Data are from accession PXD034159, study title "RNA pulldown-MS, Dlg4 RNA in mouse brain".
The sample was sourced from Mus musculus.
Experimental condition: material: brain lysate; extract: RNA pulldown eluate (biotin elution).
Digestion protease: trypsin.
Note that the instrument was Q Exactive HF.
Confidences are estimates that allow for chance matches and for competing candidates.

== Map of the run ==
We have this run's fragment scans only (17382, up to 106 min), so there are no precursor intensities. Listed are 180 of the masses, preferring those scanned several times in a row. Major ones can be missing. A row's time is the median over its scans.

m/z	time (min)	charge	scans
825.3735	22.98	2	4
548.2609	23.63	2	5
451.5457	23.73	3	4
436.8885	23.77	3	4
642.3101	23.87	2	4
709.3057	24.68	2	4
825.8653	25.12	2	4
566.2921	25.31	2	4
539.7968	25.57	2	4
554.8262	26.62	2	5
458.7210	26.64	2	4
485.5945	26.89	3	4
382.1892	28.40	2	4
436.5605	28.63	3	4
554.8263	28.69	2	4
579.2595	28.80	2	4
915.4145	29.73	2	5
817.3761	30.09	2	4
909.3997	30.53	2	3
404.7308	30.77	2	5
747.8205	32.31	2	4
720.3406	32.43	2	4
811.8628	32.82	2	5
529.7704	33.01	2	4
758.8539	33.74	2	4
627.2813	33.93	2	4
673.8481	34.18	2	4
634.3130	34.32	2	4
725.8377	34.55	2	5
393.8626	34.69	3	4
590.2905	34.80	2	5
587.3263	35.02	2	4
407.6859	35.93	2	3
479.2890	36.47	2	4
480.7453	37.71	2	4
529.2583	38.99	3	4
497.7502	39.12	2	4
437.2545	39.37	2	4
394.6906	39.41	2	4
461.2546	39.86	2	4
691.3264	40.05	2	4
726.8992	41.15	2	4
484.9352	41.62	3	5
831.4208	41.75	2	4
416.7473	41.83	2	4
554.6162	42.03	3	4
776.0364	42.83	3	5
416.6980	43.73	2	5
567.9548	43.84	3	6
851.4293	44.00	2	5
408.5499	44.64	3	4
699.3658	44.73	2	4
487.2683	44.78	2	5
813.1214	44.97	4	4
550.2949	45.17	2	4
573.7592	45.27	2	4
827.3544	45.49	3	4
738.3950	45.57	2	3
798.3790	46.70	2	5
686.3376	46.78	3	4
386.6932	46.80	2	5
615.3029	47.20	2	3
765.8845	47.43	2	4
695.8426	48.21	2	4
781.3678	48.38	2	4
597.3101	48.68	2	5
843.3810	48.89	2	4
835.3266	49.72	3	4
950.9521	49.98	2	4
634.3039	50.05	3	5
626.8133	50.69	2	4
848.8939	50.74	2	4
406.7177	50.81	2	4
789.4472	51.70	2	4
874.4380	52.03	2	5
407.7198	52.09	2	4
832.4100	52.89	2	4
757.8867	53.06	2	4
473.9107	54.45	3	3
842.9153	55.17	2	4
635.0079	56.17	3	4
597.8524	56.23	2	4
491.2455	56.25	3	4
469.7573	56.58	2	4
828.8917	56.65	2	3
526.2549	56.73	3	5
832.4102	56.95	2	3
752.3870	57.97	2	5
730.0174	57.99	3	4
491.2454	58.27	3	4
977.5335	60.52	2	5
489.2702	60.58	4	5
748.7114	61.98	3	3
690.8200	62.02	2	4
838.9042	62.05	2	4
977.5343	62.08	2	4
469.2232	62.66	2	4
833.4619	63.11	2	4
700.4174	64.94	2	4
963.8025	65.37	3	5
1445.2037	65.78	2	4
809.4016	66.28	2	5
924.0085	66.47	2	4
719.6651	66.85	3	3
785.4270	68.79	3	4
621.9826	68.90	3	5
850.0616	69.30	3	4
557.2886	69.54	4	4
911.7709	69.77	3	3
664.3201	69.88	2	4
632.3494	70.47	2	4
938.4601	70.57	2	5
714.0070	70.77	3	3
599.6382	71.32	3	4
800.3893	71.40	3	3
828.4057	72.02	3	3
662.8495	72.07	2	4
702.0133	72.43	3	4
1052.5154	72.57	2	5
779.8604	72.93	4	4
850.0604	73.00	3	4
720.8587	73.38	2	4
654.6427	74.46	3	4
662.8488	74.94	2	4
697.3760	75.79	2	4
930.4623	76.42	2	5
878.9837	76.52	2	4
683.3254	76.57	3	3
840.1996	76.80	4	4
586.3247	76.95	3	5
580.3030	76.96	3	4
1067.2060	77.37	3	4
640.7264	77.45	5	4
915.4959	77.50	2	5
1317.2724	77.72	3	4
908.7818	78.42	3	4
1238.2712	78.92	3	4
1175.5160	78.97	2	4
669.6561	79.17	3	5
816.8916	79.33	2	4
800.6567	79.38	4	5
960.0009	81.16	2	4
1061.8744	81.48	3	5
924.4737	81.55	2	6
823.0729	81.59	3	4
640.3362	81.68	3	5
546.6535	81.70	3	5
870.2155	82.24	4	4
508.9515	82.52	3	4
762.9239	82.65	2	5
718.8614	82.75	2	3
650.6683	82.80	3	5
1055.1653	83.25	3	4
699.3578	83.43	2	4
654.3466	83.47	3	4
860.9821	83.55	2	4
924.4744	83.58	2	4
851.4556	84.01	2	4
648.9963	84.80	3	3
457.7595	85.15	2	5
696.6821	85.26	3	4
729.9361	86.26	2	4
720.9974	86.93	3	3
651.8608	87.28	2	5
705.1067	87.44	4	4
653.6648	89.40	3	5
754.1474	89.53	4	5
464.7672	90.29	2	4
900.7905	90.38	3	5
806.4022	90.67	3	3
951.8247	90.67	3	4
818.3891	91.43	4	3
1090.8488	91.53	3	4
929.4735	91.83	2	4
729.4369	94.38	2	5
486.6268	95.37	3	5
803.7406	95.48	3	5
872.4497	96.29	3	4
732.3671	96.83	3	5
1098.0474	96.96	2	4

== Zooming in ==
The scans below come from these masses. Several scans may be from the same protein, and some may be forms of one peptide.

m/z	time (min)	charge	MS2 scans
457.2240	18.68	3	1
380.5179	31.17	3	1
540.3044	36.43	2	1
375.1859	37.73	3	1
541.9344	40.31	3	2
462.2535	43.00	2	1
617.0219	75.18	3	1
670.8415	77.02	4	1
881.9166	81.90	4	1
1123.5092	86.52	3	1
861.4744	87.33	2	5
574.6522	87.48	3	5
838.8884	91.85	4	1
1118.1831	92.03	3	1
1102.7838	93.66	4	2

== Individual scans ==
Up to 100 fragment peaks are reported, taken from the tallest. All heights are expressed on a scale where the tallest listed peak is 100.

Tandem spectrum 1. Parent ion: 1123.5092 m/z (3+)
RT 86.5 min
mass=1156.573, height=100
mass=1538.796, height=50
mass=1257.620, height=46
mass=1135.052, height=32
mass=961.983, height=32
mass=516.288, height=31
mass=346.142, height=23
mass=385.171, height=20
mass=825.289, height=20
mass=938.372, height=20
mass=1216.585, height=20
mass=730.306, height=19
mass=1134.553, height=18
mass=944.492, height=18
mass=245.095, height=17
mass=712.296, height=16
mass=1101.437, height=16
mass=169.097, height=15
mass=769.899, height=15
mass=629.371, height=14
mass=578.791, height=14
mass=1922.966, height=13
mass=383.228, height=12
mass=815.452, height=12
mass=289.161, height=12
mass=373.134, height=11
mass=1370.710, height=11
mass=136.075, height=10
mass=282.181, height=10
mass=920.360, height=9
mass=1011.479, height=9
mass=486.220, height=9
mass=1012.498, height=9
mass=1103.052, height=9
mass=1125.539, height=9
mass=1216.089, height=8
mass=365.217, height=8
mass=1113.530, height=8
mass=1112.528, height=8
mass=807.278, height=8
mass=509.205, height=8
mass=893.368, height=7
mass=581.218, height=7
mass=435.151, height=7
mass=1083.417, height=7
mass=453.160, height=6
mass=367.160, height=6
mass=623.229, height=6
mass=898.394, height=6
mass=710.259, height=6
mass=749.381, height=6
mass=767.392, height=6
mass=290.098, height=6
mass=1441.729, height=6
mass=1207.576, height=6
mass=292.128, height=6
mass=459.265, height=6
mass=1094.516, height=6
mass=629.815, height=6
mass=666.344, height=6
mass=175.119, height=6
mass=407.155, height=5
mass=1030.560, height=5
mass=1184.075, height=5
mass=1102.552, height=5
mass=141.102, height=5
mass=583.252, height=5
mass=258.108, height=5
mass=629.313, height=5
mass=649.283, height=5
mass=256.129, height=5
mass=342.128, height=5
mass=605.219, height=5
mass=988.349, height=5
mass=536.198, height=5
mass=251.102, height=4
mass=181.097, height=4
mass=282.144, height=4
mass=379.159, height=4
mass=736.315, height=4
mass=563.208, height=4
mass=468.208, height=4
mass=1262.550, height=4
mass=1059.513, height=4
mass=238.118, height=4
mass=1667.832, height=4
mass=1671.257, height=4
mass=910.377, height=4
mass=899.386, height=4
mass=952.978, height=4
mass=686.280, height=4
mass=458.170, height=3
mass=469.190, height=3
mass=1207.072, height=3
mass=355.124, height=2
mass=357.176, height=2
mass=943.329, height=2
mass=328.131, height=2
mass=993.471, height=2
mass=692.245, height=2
Top candidate: SDSYQEDIYPM[+15.9949]TPGTEPALTPDEWLGGINR - very strong, 99%
Fragment annotation: immonium Y at 136.075; internal PA-CO at 141.102; internal PA at 169.097; y1 at 175.119; internal TPG-H2O at 238.118; internal PM[+15.9949] at 245.095; internal SY at 251.102; internal TPG at 256.129; internal QE at 258.108; internal PAL at 282.181; y2 at 289.161; b3 at 290.098; internal YQ at 292.128; internal PM[+15.9949]T-H2O at 328.131; internal PDE at 342.128; internal PM[+15.9949]T at 346.142; internal QED-H2O at 355.124; internal TPGT at 357.176; internal QED at 373.134; internal SYQ at 379.159; internal PALT at 383.228; internal PGTE at 385.171; b4-H2O at 435.151; b4 at 453.160; y4 at 459.265; internal QEDI at 486.220; internal YPM[+15.9949]T at 509.205; y5 at 516.288; internal YQED at 536.198; b5-H2O at 563.208; y10²⁺ at 578.791; b5 at 581.218; y11²⁺ at 629.313; y6 at 629.371; y11²⁺ iso1 at 629.815; b6-H2O at 692.245; b6 at 710.259; y14²⁺ at 769.899; b7-H2O at 807.278; y7 at 815.452; b7 at 825.289; a8 at 910.377; b8-H2O at 920.360; b8 at 938.372; y8 at 944.492; y18-H2O²⁺ at 952.978; y18²⁺ at 961.983; y19²⁺ at 1012.498; y9 at 1059.513; b9-H2O at 1083.417; b9 at 1101.437; y21-CH4SO²⁺ at 1102.552; y21-CH4SO²⁺ iso1 at 1103.052; y21-H2O²⁺ at 1125.539; y21²⁺ at 1134.553; y21²⁺ iso1 at 1135.052; y10 at 1156.573; y22-CH4SO²⁺ at 1184.075; y22-H2O²⁺ at 1207.072; y22-NH3²⁺ at 1207.576; y22²⁺ at 1216.089; y22²⁺ iso1 at 1216.585; y11 at 1257.620; y12 at 1370.710; y13 at 1441.729; y14 at 1538.796; y15 at 1667.832; y18 at 1922.966

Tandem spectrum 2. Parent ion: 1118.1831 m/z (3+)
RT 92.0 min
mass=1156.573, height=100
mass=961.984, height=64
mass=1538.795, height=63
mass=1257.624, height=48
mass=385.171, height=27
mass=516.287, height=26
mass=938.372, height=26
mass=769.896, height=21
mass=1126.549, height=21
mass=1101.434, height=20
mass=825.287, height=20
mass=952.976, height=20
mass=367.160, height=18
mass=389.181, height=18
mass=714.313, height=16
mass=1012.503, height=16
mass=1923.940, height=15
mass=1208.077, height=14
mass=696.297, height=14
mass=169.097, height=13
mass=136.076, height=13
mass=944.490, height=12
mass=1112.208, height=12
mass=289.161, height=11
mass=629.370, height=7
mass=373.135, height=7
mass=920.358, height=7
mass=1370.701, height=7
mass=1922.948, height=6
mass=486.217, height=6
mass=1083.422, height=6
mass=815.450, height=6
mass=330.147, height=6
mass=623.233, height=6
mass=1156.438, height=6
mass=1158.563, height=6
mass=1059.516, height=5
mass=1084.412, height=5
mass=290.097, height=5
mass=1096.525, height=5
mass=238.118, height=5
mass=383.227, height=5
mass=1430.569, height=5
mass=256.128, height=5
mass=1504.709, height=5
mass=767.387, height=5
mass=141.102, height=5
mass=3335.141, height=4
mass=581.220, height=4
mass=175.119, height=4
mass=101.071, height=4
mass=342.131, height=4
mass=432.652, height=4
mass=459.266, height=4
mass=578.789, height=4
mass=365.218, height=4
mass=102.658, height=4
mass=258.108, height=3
Relative to scan 1, the neutral mass is about 15.98 Da lighter. Shared peaks include scan 1's y10²⁺, y11, y12, y14, y14²⁺, y18, y18²⁺ and y19²⁺. Shifted by that mass, divided by the ion's charge: that scan's y21²⁺ to 1126.549, y22²⁺ to 1208.077.
Top candidate: SDSYQEDIYPMTPGTEPALTPDEWLGGINR - very strong, 99%
Fragment annotation: immonium Q at 101.071; immonium Y at 136.076; internal PA-CO at 141.102; internal PA at 169.097; y1 at 175.119; internal TPG-H2O at 238.118; internal TPG at 256.128; internal QE at 258.108; y2 at 289.161; b3 at 290.097; internal PMT at 330.147; internal PDE at 342.131; internal QED at 373.135; internal PALT at 383.227; internal PGTE at 385.171; y4 at 459.266; internal QEDI at 486.217; y5 at 516.287; y10²⁺ at 578.789; b5 at 581.220; y6 at 629.370; y14²⁺ at 769.896; y7 at 815.450; b7 at 825.287; b8-H2O at 920.358; b8 at 938.372; y8 at 944.490; y18-H2O²⁺ at 952.976; y18²⁺ at 961.984; y19²⁺ at 1012.503; y9 at 1059.516; b9-H2O at 1083.422; b9-NH3 at 1084.412; b9 at 1101.434; y21²⁺ at 1126.549; y10 at 1156.573; y22²⁺ at 1208.077; y11 at 1257.624; y12 at 1370.701; b12 at 1430.569; y14 at 1538.795; y18 at 1922.948

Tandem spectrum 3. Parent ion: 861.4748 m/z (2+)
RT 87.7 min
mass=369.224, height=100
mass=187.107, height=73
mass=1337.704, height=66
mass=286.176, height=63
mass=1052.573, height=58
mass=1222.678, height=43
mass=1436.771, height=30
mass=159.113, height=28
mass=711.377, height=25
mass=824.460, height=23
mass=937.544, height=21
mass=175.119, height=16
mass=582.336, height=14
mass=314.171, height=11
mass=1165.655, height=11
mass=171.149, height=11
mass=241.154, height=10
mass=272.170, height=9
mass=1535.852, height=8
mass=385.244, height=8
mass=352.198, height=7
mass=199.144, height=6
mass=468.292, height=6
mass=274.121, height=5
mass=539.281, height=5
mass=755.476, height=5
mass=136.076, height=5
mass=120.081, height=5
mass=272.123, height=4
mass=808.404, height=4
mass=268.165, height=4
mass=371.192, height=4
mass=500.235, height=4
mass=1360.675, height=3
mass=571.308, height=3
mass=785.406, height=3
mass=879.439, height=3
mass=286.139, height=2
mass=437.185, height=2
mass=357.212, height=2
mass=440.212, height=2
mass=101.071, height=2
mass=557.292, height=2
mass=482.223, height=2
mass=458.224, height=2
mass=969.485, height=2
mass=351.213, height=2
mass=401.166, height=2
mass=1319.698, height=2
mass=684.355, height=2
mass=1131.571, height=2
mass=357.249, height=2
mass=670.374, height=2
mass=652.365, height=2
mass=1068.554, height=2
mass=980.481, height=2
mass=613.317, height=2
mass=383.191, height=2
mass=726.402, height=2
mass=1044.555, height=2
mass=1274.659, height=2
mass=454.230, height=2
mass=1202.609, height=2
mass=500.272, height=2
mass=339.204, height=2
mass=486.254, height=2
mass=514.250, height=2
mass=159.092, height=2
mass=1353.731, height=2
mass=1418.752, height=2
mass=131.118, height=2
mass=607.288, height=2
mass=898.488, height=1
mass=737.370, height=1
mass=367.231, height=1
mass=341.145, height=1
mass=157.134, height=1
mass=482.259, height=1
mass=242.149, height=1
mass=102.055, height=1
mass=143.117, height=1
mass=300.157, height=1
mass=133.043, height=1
Top candidate: SVVVN[+0.9840]GIDLLENVPPR - very strong, 99%
Fragment annotation: immonium E at 102.055; a2 at 159.113; internal VV-CO at 171.149; y1 at 175.119; b2 at 187.107; internal VV at 199.144; b3-H2O at 268.165; internal VN[+0.9840]G at 272.123; y2 at 272.170; internal N[+0.9840]GI at 286.139; b3 at 286.176; internal VVN[+0.9840] at 314.171; y3-H2O at 351.213; y3-NH3 at 352.198; a4 at 357.249; b4-H2O at 367.231; y3 at 369.224; internal VVN[+0.9840]G at 371.192; b4 at 385.244; internal N[+0.9840]GID at 401.166; internal ENVP at 440.212; y4 at 468.292; b5-H2O at 482.259; b5 at 500.272; b6-H2O at 539.281; b6 at 557.292; y5 at 582.336; b7-H2O at 652.365; b7 at 670.374; y6 at 711.377; b8 at 785.406; y7 at 824.460; b9 at 898.488; y8 at 937.544; y9 at 1052.573; y10 at 1165.655; y11 at 1222.678; y12-H2O at 1319.698; y12 at 1337.704; b13 at 1353.731; y13-H2O at 1418.752; y13 at 1436.771; y14 at 1535.852

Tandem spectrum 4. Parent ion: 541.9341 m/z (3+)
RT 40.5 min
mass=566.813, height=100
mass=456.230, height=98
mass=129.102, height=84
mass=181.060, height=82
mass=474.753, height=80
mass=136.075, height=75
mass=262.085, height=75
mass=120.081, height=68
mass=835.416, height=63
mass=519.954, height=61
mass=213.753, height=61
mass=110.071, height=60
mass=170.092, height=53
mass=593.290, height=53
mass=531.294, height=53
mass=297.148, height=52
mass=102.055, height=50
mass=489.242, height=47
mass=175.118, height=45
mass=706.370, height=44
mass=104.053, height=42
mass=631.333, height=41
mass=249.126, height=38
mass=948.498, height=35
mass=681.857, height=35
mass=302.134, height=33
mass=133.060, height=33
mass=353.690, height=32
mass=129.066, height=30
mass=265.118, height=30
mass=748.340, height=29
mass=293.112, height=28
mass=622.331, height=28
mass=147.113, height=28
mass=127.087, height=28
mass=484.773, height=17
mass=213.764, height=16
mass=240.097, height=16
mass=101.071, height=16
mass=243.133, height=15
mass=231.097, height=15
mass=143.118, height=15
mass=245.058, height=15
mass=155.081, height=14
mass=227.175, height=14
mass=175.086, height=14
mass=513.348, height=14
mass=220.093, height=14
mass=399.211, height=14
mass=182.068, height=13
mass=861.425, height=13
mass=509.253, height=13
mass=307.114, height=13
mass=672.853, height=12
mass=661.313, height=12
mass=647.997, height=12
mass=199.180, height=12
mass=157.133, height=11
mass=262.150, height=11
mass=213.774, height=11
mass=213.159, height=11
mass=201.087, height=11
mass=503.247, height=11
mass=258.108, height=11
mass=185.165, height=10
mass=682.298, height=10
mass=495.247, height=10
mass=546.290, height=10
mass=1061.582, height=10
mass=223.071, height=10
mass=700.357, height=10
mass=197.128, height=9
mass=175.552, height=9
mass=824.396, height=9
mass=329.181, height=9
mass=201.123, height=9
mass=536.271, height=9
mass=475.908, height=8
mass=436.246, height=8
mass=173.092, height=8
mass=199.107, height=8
Top candidate: NM[+15.9949]TEALLELHGHSR - very strong, 99%
Fragment annotation: immonium E at 102.055; immonium M at 104.053; immonium H at 110.071; internal EA-CO at 173.092; y1 at 175.118; internal LL-CO at 199.180; internal EA at 201.087; internal LL at 227.175; internal TE at 231.097; internal LE at 243.133; b2-NH3 at 245.058; b2 at 262.085; y2 at 262.150; y5²⁺ at 297.148; internal TEA at 302.134; y6²⁺ at 353.690; y3 at 399.211; y4 at 456.230; y8²⁺ at 474.753; y9²⁺ at 531.294; y10²⁺ at 566.813; y5 at 593.290; y11-H2O²⁺ at 622.331; y11²⁺ at 631.333; y12-H2O²⁺ at 672.853; y12²⁺ at 681.857; y6 at 706.370; y7 at 835.416; y8 at 948.498; y9 at 1061.582

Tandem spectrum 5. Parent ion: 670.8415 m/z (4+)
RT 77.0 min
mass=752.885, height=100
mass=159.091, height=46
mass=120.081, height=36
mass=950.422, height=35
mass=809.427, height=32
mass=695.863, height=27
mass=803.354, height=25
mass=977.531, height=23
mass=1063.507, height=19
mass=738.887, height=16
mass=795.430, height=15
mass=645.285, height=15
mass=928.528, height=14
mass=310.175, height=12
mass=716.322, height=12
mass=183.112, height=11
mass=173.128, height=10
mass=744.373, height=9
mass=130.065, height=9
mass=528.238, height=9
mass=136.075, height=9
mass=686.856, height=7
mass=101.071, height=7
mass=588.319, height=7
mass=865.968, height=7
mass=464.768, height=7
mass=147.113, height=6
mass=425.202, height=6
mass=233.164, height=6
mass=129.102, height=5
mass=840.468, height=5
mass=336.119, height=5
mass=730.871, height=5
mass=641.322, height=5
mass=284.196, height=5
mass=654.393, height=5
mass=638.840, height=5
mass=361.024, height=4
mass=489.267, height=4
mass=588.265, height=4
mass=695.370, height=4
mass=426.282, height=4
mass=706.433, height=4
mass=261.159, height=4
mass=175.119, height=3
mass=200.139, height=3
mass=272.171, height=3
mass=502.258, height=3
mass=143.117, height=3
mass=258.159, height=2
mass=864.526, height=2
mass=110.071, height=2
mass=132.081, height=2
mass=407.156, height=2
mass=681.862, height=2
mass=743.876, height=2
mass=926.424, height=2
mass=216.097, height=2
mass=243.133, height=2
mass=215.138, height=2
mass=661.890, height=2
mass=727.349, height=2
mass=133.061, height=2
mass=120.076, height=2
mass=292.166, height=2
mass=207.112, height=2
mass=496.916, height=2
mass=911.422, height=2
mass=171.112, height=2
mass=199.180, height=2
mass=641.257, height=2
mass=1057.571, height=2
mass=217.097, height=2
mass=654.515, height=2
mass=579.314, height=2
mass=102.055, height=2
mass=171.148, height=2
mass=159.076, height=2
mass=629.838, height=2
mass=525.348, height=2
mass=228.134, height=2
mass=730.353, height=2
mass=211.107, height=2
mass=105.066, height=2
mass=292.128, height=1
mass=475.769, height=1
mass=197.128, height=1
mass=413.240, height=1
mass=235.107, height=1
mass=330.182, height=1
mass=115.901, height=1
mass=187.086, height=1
Top candidate: RVGLVEWHPTTNNILFSAGYDYK - very strong, 99%
Fragment annotation: immonium E at 102.055; immonium H at 110.071; b2-NH3²⁺ at 120.081; y1-H2O at 129.102; immonium Y at 136.075; y1 at 147.113; internal SA at 159.076; immonium W at 159.091; internal NI-CO at 200.139; internal FS-CO at 207.112; internal TN at 216.097; internal FS-H2O at 217.097; internal NI at 228.134; internal LF-CO at 233.164; internal FS at 235.107; internal LF at 261.159; internal AGY at 292.128; y2-H2O at 292.166; y2 at 310.175; internal GYD at 336.119; internal AGYD at 407.156; y3 at 425.202; b4 at 426.282; b8²⁺ at 489.267; b13³⁺ at 502.258; b5 at 525.348; internal PTTNN at 528.238; b10-H2O²⁺ at 579.314; y4 at 588.265; b10²⁺ at 588.319; b11-H2O²⁺ at 629.838; b11²⁺ at 638.840; internal PTTNNI at 641.322; y5 at 645.285; b6 at 654.393; b12-H2O²⁺ at 686.856; b12²⁺ at 695.863; y6 at 716.322; b13-H2O²⁺ at 743.876; b13-NH3²⁺ at 744.373; b13²⁺ at 752.885; y7 at 803.354; b14²⁺ at 809.427; b7 at 840.468; b15²⁺ at 865.968; y8 at 950.422; b8 at 977.531; y9 at 1063.507
Likely interfering peptide: GLIEPISM[+15.9949]IVPR (2+), giving b2 at 171.112; y1 at 175.119; y2 at 272.171; b3 at 284.196; b4 at 413.240; y8 at 928.528; y9 at 1057.571

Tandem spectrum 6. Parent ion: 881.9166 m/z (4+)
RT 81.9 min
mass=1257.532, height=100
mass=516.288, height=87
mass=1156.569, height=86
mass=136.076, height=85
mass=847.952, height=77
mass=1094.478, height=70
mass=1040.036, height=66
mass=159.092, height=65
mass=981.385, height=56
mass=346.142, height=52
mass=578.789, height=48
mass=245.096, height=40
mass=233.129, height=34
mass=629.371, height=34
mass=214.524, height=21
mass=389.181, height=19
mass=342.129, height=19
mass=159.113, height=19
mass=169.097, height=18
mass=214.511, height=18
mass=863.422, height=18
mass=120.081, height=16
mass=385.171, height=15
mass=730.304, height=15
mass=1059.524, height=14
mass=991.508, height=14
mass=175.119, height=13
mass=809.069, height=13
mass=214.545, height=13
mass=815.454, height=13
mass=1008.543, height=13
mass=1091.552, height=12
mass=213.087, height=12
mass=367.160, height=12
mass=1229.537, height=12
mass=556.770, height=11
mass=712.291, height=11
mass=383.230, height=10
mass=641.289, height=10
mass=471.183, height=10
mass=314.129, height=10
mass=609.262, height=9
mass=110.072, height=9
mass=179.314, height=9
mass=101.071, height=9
Against scan 1, this peptide measures about 156.13 Da heavier. Recurring here: that scan's y1, y5, y6, y7, y9, y10 and y10²⁺.
Top candidate: RSDSYQEDIYPM[+15.9949]TPGTEPALTPDEWLGGINR - strong, 90%
Fragment annotation: immonium Q at 101.071; immonium Y at 136.076; immonium W at 159.092; internal PA at 169.097; y1 at 175.119; internal PD at 213.087; internal PM[+15.9949] at 245.096; internal PDE at 342.129; internal PM[+15.9949]T at 346.142; internal PALT at 383.230; internal PGTE at 385.171; y5 at 516.288; y10²⁺ at 578.789; b5 at 609.262; y6 at 629.371; internal PDEWL at 641.289; y7 at 815.454; b8 at 981.385; y9 at 1059.524; b9 at 1094.478; y10 at 1156.569; a10 at 1229.537; b10 at 1257.532

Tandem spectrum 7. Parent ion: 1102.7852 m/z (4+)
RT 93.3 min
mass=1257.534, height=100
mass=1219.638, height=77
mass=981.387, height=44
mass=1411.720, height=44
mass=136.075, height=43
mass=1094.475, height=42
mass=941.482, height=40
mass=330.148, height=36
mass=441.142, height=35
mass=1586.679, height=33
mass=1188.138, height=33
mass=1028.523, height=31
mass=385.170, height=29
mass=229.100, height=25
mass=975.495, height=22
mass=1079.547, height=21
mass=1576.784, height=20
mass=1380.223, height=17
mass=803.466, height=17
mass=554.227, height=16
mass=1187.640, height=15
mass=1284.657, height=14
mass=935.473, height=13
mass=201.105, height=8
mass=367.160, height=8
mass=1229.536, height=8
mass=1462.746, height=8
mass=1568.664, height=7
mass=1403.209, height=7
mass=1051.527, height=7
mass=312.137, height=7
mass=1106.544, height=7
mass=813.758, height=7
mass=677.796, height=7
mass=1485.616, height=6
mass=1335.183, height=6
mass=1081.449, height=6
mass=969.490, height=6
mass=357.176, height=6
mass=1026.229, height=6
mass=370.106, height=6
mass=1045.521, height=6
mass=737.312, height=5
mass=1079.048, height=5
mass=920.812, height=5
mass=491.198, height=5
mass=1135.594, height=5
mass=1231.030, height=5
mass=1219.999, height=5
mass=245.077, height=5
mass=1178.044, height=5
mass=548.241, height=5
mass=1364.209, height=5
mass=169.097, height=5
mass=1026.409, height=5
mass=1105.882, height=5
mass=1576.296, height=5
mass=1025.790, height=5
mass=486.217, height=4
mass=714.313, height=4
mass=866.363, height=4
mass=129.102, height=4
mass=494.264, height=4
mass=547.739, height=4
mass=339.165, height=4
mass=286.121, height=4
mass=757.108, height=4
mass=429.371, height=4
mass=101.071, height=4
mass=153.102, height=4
Compared with scan 6, the neutral mass is about 883.47 Da heavier. The peaks in common include that scan's b8, b9 and b10.
Top candidate: RSDSYQEDIYPMTPGTEPALTPDEWLGGINRDPVLM[+15.9949]SLK - strong, 90%
Fragment annotation: immonium Q at 101.071; y1-H2O at 129.102; immonium Y at 136.075; internal PA at 169.097; internal PM-CO at 201.105; internal PM at 229.100; internal ED at 245.077; internal PMT-H2O at 312.137; internal PMT at 330.148; internal TPGT at 357.176; internal PGTE at 385.170; internal QEDI at 486.217; b8²⁺ at 491.198; y4 at 494.264; b9²⁺ at 547.739; b9²⁺ iso1 at 548.241; b11²⁺ at 677.796; b6 at 737.312; y7 at 803.466; b7 at 866.363; y26³⁺ at 941.482; b8 at 981.387; y18²⁺ at 1028.523; y19²⁺ at 1079.048; b9 at 1094.475; y20²⁺ at 1135.594; y22-CH4SO²⁺ at 1187.640; y22-CH4SO²⁺ iso1 at 1188.138; y22²⁺ at 1219.638; a10 at 1229.536; b10 at 1257.534; y26-NH3²⁺ at 1403.209; y26²⁺ at 1411.720; b12 at 1485.616; b13-H2O at 1568.664; y29²⁺ at 1576.296; b13 at 1586.679

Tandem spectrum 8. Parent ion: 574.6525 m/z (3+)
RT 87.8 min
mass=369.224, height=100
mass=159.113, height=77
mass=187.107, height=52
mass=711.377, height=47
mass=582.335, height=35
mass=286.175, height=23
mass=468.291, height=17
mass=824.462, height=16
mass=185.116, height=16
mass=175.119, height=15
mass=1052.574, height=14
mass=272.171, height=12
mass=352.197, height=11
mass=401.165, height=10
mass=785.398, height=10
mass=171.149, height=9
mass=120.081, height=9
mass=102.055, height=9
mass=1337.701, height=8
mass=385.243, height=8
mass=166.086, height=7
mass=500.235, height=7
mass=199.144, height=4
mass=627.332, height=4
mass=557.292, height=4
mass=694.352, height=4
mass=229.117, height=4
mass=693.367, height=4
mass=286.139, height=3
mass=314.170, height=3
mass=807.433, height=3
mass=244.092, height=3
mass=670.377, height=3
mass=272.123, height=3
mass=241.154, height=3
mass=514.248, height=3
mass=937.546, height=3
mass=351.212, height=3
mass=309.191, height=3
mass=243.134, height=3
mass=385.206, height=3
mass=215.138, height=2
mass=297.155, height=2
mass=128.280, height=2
Same neutral mass as scan 3, in a different charge state and at about the same time. Shared peaks include that scan's y3, y4, y5, y6, y7, y8, y9 and y12.
Top candidate: SVVVN[+0.9840]GIDLLENVPPR - very strong, 98%
Fragment annotation: immonium E at 102.055; a2 at 159.113; internal VV-CO at 171.149; y1 at 175.119; y3²⁺ at 185.116; b2 at 187.107; internal VV at 199.144; internal LE-CO at 215.138; internal ID at 229.117; internal LE at 243.134; internal EN at 244.092; internal VN[+0.9840]G at 272.123; y2 at 272.171; internal N[+0.9840]GI at 286.139; b3 at 286.175; internal VVN[+0.9840] at 314.170; y3-H2O at 351.212; y3-NH3 at 352.197; y3 at 369.224; internal VN[+0.9840]GI at 385.206; b4 at 385.243; internal N[+0.9840]GID at 401.165; y4 at 468.291; b6 at 557.292; y5 at 582.335; b7 at 670.377; y6-H2O at 693.367; y6-NH3 at 694.352; y6 at 711.377; b8 at 785.398; y7-NH3 at 807.433; y7 at 824.462; y8 at 937.546; y9 at 1052.574; y12 at 1337.701

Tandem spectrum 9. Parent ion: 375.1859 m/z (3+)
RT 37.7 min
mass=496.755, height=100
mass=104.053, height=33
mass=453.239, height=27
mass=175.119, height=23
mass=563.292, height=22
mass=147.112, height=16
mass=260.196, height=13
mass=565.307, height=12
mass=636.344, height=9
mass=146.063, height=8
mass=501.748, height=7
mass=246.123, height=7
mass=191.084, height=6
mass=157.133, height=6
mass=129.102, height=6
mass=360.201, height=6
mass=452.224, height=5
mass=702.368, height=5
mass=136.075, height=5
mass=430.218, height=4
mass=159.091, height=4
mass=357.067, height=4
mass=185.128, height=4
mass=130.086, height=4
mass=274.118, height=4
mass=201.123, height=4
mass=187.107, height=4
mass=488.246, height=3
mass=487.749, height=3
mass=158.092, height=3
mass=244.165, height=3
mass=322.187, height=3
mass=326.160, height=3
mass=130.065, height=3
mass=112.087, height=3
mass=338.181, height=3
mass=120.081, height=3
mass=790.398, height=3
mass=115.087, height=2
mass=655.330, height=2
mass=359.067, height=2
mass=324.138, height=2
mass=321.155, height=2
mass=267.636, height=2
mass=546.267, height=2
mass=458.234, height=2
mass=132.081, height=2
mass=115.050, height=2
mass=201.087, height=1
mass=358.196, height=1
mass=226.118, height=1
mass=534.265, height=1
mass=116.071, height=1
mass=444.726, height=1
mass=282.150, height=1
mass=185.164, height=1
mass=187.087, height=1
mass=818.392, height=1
Top candidate: MSWRPQYR - very strong, 99%
Fragment annotation: immonium M at 104.053; immonium R-NH3 at 112.087; immonium Y at 136.075; y1-NH3 at 158.092; immonium W at 159.091; y1 at 175.119; a2 at 191.084; internal PQ at 226.118; internal SW-CO at 246.123; internal SW at 274.118; y4²⁺ at 282.150; y2-NH3 at 321.155; y2 at 338.181; y5²⁺ at 360.201; internal SWR at 430.218; y6-NH3²⁺ at 444.726; y6²⁺ at 453.239; y7-H2O²⁺ at 487.749; y7-NH3²⁺ at 488.246; y7²⁺ at 496.755; y4-NH3 at 546.267; y4 at 563.292; y5-NH3 at 702.368

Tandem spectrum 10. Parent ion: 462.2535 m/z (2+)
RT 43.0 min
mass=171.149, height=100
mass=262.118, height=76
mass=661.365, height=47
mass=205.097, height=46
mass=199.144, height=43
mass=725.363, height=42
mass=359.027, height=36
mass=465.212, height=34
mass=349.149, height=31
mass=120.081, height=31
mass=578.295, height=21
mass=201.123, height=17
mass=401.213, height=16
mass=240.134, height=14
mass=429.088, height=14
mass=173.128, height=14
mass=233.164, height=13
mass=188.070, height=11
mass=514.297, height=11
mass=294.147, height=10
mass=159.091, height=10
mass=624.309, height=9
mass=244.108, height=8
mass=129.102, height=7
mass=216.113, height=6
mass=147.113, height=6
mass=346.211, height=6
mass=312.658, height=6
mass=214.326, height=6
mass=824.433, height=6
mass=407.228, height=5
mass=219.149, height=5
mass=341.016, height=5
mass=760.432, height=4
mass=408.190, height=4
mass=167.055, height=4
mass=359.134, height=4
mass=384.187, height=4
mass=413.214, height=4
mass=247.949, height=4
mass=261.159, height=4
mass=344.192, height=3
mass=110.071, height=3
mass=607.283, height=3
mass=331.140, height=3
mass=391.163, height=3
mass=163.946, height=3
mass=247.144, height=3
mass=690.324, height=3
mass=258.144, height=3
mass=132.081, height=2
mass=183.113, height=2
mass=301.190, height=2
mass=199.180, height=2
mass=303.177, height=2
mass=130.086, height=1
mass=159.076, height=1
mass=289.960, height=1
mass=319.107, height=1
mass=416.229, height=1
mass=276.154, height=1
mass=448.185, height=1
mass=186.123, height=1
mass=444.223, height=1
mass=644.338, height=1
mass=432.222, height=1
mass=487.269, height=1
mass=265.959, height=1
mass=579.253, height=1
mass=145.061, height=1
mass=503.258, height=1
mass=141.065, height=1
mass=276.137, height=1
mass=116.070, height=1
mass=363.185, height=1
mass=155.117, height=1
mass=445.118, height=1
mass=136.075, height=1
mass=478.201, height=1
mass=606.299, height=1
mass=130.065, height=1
Top candidate: VVFLGNM[+15.9949]K - very strong, 99%
Fragment annotation: immonium F at 120.081; y1-H2O at 129.102; y1-NH3 at 130.086; y1 at 147.113; a2 at 171.149; b2 at 199.144; y2-H2O at 276.137; y2 at 294.147; internal GNM[+15.9949] at 319.107; y3-CH4SO at 344.192; b3 at 346.211; y6²⁺ at 363.185; y3-NH3 at 391.163; y4-CH4SO at 401.213; y3 at 408.190; internal FLGN at 432.222; y4-NH3 at 448.185; y4 at 465.212; y5-CH4SO at 514.297; y5 at 578.295; y6-CH4SO at 661.365; y6 at 725.363; y7-CH4SO at 760.432; y7 at 824.433

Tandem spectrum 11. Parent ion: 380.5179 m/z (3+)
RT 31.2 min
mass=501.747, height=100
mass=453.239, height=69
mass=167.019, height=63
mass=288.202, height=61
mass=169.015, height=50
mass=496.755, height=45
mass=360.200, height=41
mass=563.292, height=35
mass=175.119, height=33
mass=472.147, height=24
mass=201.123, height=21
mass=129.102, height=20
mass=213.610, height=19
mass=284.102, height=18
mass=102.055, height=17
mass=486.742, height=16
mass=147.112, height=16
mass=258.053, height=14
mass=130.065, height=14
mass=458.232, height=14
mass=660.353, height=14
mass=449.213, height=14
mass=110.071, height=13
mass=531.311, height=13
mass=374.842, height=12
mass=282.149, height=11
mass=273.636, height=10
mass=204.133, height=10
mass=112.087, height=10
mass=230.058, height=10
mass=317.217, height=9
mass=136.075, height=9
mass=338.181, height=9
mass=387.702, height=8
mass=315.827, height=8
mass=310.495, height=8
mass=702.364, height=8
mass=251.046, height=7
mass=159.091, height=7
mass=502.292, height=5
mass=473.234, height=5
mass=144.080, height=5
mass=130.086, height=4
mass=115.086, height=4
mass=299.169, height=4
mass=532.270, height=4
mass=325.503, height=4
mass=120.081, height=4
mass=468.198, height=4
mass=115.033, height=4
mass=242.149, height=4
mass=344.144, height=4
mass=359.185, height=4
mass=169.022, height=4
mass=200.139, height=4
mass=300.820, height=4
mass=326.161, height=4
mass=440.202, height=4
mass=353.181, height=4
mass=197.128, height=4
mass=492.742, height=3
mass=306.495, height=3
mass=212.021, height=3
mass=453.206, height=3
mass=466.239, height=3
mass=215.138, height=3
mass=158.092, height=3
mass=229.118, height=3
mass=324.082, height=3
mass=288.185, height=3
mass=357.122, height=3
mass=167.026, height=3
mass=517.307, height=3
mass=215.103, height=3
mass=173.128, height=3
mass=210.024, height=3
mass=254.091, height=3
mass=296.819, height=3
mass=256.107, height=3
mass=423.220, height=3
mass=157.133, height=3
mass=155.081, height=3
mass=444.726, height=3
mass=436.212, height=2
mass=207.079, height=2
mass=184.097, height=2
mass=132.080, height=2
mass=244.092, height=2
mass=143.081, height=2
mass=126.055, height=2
Compared with scan 9, the neutral mass is about 16.00 Da heavier. Recurring here: scan 9's y1, y2, y4, y4²⁺, y5²⁺, y6²⁺ and y7²⁺.
Top candidate: M[+15.9949]SWRPQYR - very strong, 99%
Fragment annotation: immonium R-NH3 at 112.087; immonium Y at 136.075; y1-NH3 at 158.092; immonium W at 159.091; y1 at 175.119; a2 at 207.079; y4-NH3²⁺ at 273.636; y4²⁺ at 282.149; y2 at 338.181; parent-CH4SO³⁺ at 359.185; y5²⁺ at 360.200; parent-NH3³⁺ at 374.842; y6-NH3²⁺ at 444.726; y3-NH3 at 449.213; y6²⁺ at 453.239; y3 at 466.239; y7²⁺ at 496.755; y4 at 563.292; y5-NH3 at 702.364

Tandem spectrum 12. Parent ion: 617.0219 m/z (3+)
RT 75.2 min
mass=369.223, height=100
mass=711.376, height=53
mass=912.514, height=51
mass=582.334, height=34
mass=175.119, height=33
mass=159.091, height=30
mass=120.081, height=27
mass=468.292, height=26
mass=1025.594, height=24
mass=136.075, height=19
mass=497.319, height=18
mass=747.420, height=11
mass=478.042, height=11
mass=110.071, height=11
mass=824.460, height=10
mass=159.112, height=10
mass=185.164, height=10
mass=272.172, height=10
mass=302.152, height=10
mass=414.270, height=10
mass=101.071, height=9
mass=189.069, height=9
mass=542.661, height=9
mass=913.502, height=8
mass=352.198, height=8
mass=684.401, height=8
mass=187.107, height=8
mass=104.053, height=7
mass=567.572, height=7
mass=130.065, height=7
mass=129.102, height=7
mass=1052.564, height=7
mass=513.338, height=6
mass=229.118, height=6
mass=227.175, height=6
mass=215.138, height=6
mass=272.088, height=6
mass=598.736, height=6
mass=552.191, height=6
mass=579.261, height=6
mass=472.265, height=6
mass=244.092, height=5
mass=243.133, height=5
Compared with scan 8, this peptide measures about 127.11 Da heavier. The peaks in common include scan 8's y1, y2, y3, y4, y5, y6, y7 and y9. Shifted by that mass: that scan's b6 to 684.401 (b7 here), b8 to 912.514 (b9 here).
Top candidate: KSVVVNGIDLLENVPPR - very strong, 99%
Fragment annotation: internal SV-CO at 159.112; y1 at 175.119; internal SV at 187.107; internal LE-CO at 215.138; internal LL at 227.175; internal ID at 229.118; internal LE at 243.133; internal EN at 244.092; y2 at 272.172; y3-NH3 at 352.198; y3 at 369.223; b4 at 414.270; y4 at 468.292; b5 at 513.338; y5 at 582.334; b7 at 684.401; y6 at 711.376; y7 at 824.460; b9 at 912.514; b10 at 1025.594; y9 at 1052.564

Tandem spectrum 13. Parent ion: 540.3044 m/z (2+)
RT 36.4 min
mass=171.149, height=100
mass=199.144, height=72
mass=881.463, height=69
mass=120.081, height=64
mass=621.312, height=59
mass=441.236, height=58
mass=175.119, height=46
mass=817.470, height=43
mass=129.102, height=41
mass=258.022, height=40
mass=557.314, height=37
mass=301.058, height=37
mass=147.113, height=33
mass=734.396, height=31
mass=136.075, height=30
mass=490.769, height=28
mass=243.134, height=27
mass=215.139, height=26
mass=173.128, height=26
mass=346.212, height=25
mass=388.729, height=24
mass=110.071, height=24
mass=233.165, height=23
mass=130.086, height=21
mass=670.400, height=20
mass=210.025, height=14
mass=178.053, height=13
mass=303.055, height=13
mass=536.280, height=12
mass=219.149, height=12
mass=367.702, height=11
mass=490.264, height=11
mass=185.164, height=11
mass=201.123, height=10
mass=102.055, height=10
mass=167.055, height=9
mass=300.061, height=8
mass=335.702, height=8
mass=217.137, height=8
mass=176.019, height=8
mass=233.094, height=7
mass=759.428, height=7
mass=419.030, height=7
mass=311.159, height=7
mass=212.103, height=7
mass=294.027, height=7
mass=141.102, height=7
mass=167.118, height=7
Against scan 10, this peptide measures about 156.10 Da heavier. Recurring here: that scan's b2 and b3. Moved by the same mass, divided by the ion's charge: that scan's y4 to 621.312 (y5 here), y5 to 734.396 (y6 here), y6 to 881.463 (y7 here), y6²⁺ to 441.236 (y7²⁺ here).
Top candidate: VVFLGNM[+15.9949]KR - very strong, 99%
Fragment annotation: immonium F at 120.081; a2 at 171.149; y1 at 175.119; b2 at 199.144; y5²⁺ at 311.159; y6-CH4SO²⁺ at 335.702; b3 at 346.212; y6²⁺ at 367.702; y7²⁺ at 441.236; y8²⁺ at 490.769; y5-CH4SO at 557.314; y5 at 621.312; y6-CH4SO at 670.400; y6 at 734.396; y7-CH4SO at 817.470; y7 at 881.463

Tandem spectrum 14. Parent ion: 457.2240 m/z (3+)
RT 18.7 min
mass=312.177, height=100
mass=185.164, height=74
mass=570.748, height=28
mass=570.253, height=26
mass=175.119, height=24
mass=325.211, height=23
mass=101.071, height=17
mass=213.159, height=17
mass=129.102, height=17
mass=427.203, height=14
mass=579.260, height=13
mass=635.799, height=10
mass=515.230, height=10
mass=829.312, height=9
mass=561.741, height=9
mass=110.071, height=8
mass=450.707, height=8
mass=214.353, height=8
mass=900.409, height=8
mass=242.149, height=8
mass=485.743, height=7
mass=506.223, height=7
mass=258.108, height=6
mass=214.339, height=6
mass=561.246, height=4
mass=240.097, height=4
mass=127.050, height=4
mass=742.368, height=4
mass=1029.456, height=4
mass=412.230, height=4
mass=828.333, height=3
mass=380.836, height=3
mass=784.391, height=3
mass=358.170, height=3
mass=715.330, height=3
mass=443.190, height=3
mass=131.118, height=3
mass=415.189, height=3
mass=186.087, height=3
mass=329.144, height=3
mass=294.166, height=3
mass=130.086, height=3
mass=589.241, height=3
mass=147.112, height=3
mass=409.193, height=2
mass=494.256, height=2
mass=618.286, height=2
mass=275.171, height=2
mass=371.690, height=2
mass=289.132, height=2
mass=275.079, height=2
Top candidate: VLQEANC[+57.0215]KN[+0.9840]HR - very strong, 99%
Fragment annotation: immonium Q at 101.071; immonium H at 110.071; y1 at 175.119; a2 at 185.164; internal AN at 186.087; b2 at 213.159; internal QE-H2O at 240.097; internal LQ at 242.149; internal QE at 258.108; internal NC[+57.0215] at 275.079; internal C[+57.0215]K at 289.132; y2-H2O at 294.166; y2 at 312.177; internal QEA at 329.144; y5²⁺ at 358.170; y3-H2O at 409.193; y6²⁺ at 415.189; y3 at 427.203; internal QEAN at 443.190; y7²⁺ at 450.707; y8-H2O²⁺ at 506.223; y8²⁺ at 515.230; y9-H2O²⁺ at 570.253; y9-NH3²⁺ at 570.748; y9²⁺ at 579.260; y10²⁺ at 635.799; y5 at 715.330; y7 at 900.409; y8 at 1029.456

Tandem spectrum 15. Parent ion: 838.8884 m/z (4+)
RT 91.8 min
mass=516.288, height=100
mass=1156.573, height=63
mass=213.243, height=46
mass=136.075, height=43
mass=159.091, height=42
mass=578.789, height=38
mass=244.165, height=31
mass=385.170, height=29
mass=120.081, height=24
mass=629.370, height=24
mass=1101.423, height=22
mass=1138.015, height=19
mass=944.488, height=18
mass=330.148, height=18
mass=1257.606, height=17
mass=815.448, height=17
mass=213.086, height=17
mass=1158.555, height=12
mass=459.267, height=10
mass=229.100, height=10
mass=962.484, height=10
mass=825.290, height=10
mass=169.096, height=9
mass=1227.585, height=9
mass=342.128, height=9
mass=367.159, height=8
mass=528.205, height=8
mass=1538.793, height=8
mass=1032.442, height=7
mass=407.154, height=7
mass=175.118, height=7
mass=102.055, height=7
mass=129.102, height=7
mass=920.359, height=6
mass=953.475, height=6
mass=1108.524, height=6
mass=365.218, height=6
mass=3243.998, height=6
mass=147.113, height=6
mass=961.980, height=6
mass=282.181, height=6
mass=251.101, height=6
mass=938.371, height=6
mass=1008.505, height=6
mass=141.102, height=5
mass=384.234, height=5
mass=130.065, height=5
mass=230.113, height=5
The same neutral mass as scan 2, in a different charge state and at about the same time. The peaks in common include scan 2's y6, y7, y8, y10, y10²⁺, y11, y14 and y18²⁺.
Top candidate: SDSYQEDIYPMTPGTEPALTPDEWLGGINR - strong, 90%
Fragment annotation: immonium E at 102.055; immonium Y at 136.075; internal PA-CO at 141.102; immonium W at 159.091; internal PA at 169.096; y1 at 175.118; internal PD at 213.086; internal PM at 229.100; internal SY at 251.101; internal PAL at 282.181; internal PMT at 330.148; internal PDE at 342.128; y3-H2O at 384.234; internal PGTE at 385.170; y4 at 459.267; y5 at 516.288; internal PDEW at 528.205; y10²⁺ at 578.789; y6 at 629.370; y7 at 815.448; b7 at 825.290; b8-H2O at 920.359; b8 at 938.371; y8 at 944.488; y18-NH3²⁺ at 953.475; y18²⁺ at 961.980; y18²⁺ iso1 at 962.484; b9 at 1101.423; y10 at 1156.573; y11 at 1257.606; y14 at 1538.793

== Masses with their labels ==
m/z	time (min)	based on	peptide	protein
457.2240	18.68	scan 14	VLQEANC[+57.0215]KN[+0.9840]HR	Coro2b
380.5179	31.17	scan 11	M[+15.9949]SWRPQYR	Coro2b
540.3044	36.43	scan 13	VVFLGNM[+15.9949]KR	Coro2b
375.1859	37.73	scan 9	MSWRPQYR	Coro2b
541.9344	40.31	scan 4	NM[+15.9949]TEALLELHGHSR	Coro2b
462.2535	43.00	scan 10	VVFLGNM[+15.9949]K	Coro2b
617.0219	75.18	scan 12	KSVVVNGIDLLENVPPR	Coro2b
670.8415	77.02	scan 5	RVGLVEWHPTTNNILFSAGYDYK	Coro2b
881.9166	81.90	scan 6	RSDSYQEDIYPM[+15.9949]TPGTEPALTPDEWLGGINR	Coro2b
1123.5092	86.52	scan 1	SDSYQEDIYPM[+15.9949]TPGTEPALTPDEWLGGINR	Coro2b
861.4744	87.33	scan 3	SVVVN[+0.9840]GIDLLENVPPR	Coro2b
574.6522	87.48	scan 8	SVVVN[+0.9840]GIDLLENVPPR	Coro2b
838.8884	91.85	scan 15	SDSYQEDIYPMTPGTEPALTPDEWLGGINR	Coro2b
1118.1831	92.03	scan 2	SDSYQEDIYPMTPGTEPALTPDEWLGGINR	Coro2b
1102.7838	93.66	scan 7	RSDSYQEDIYPMTPGTEPALTPDEWLGGINRDPVLM[+15.9949]SLK	Coro2b

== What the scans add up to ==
- Scans 1, 2, 3, 4, 5, 6, 7, 8, 9, 10, 11, 12, 13, 14 and 15: 11 peptides of Coronin-2B (Coro2b, Q8BH44). These scans cover residues 6-13, 125-161, 214-224, 228-236, 360-398 and 417-433 of its 480 residues.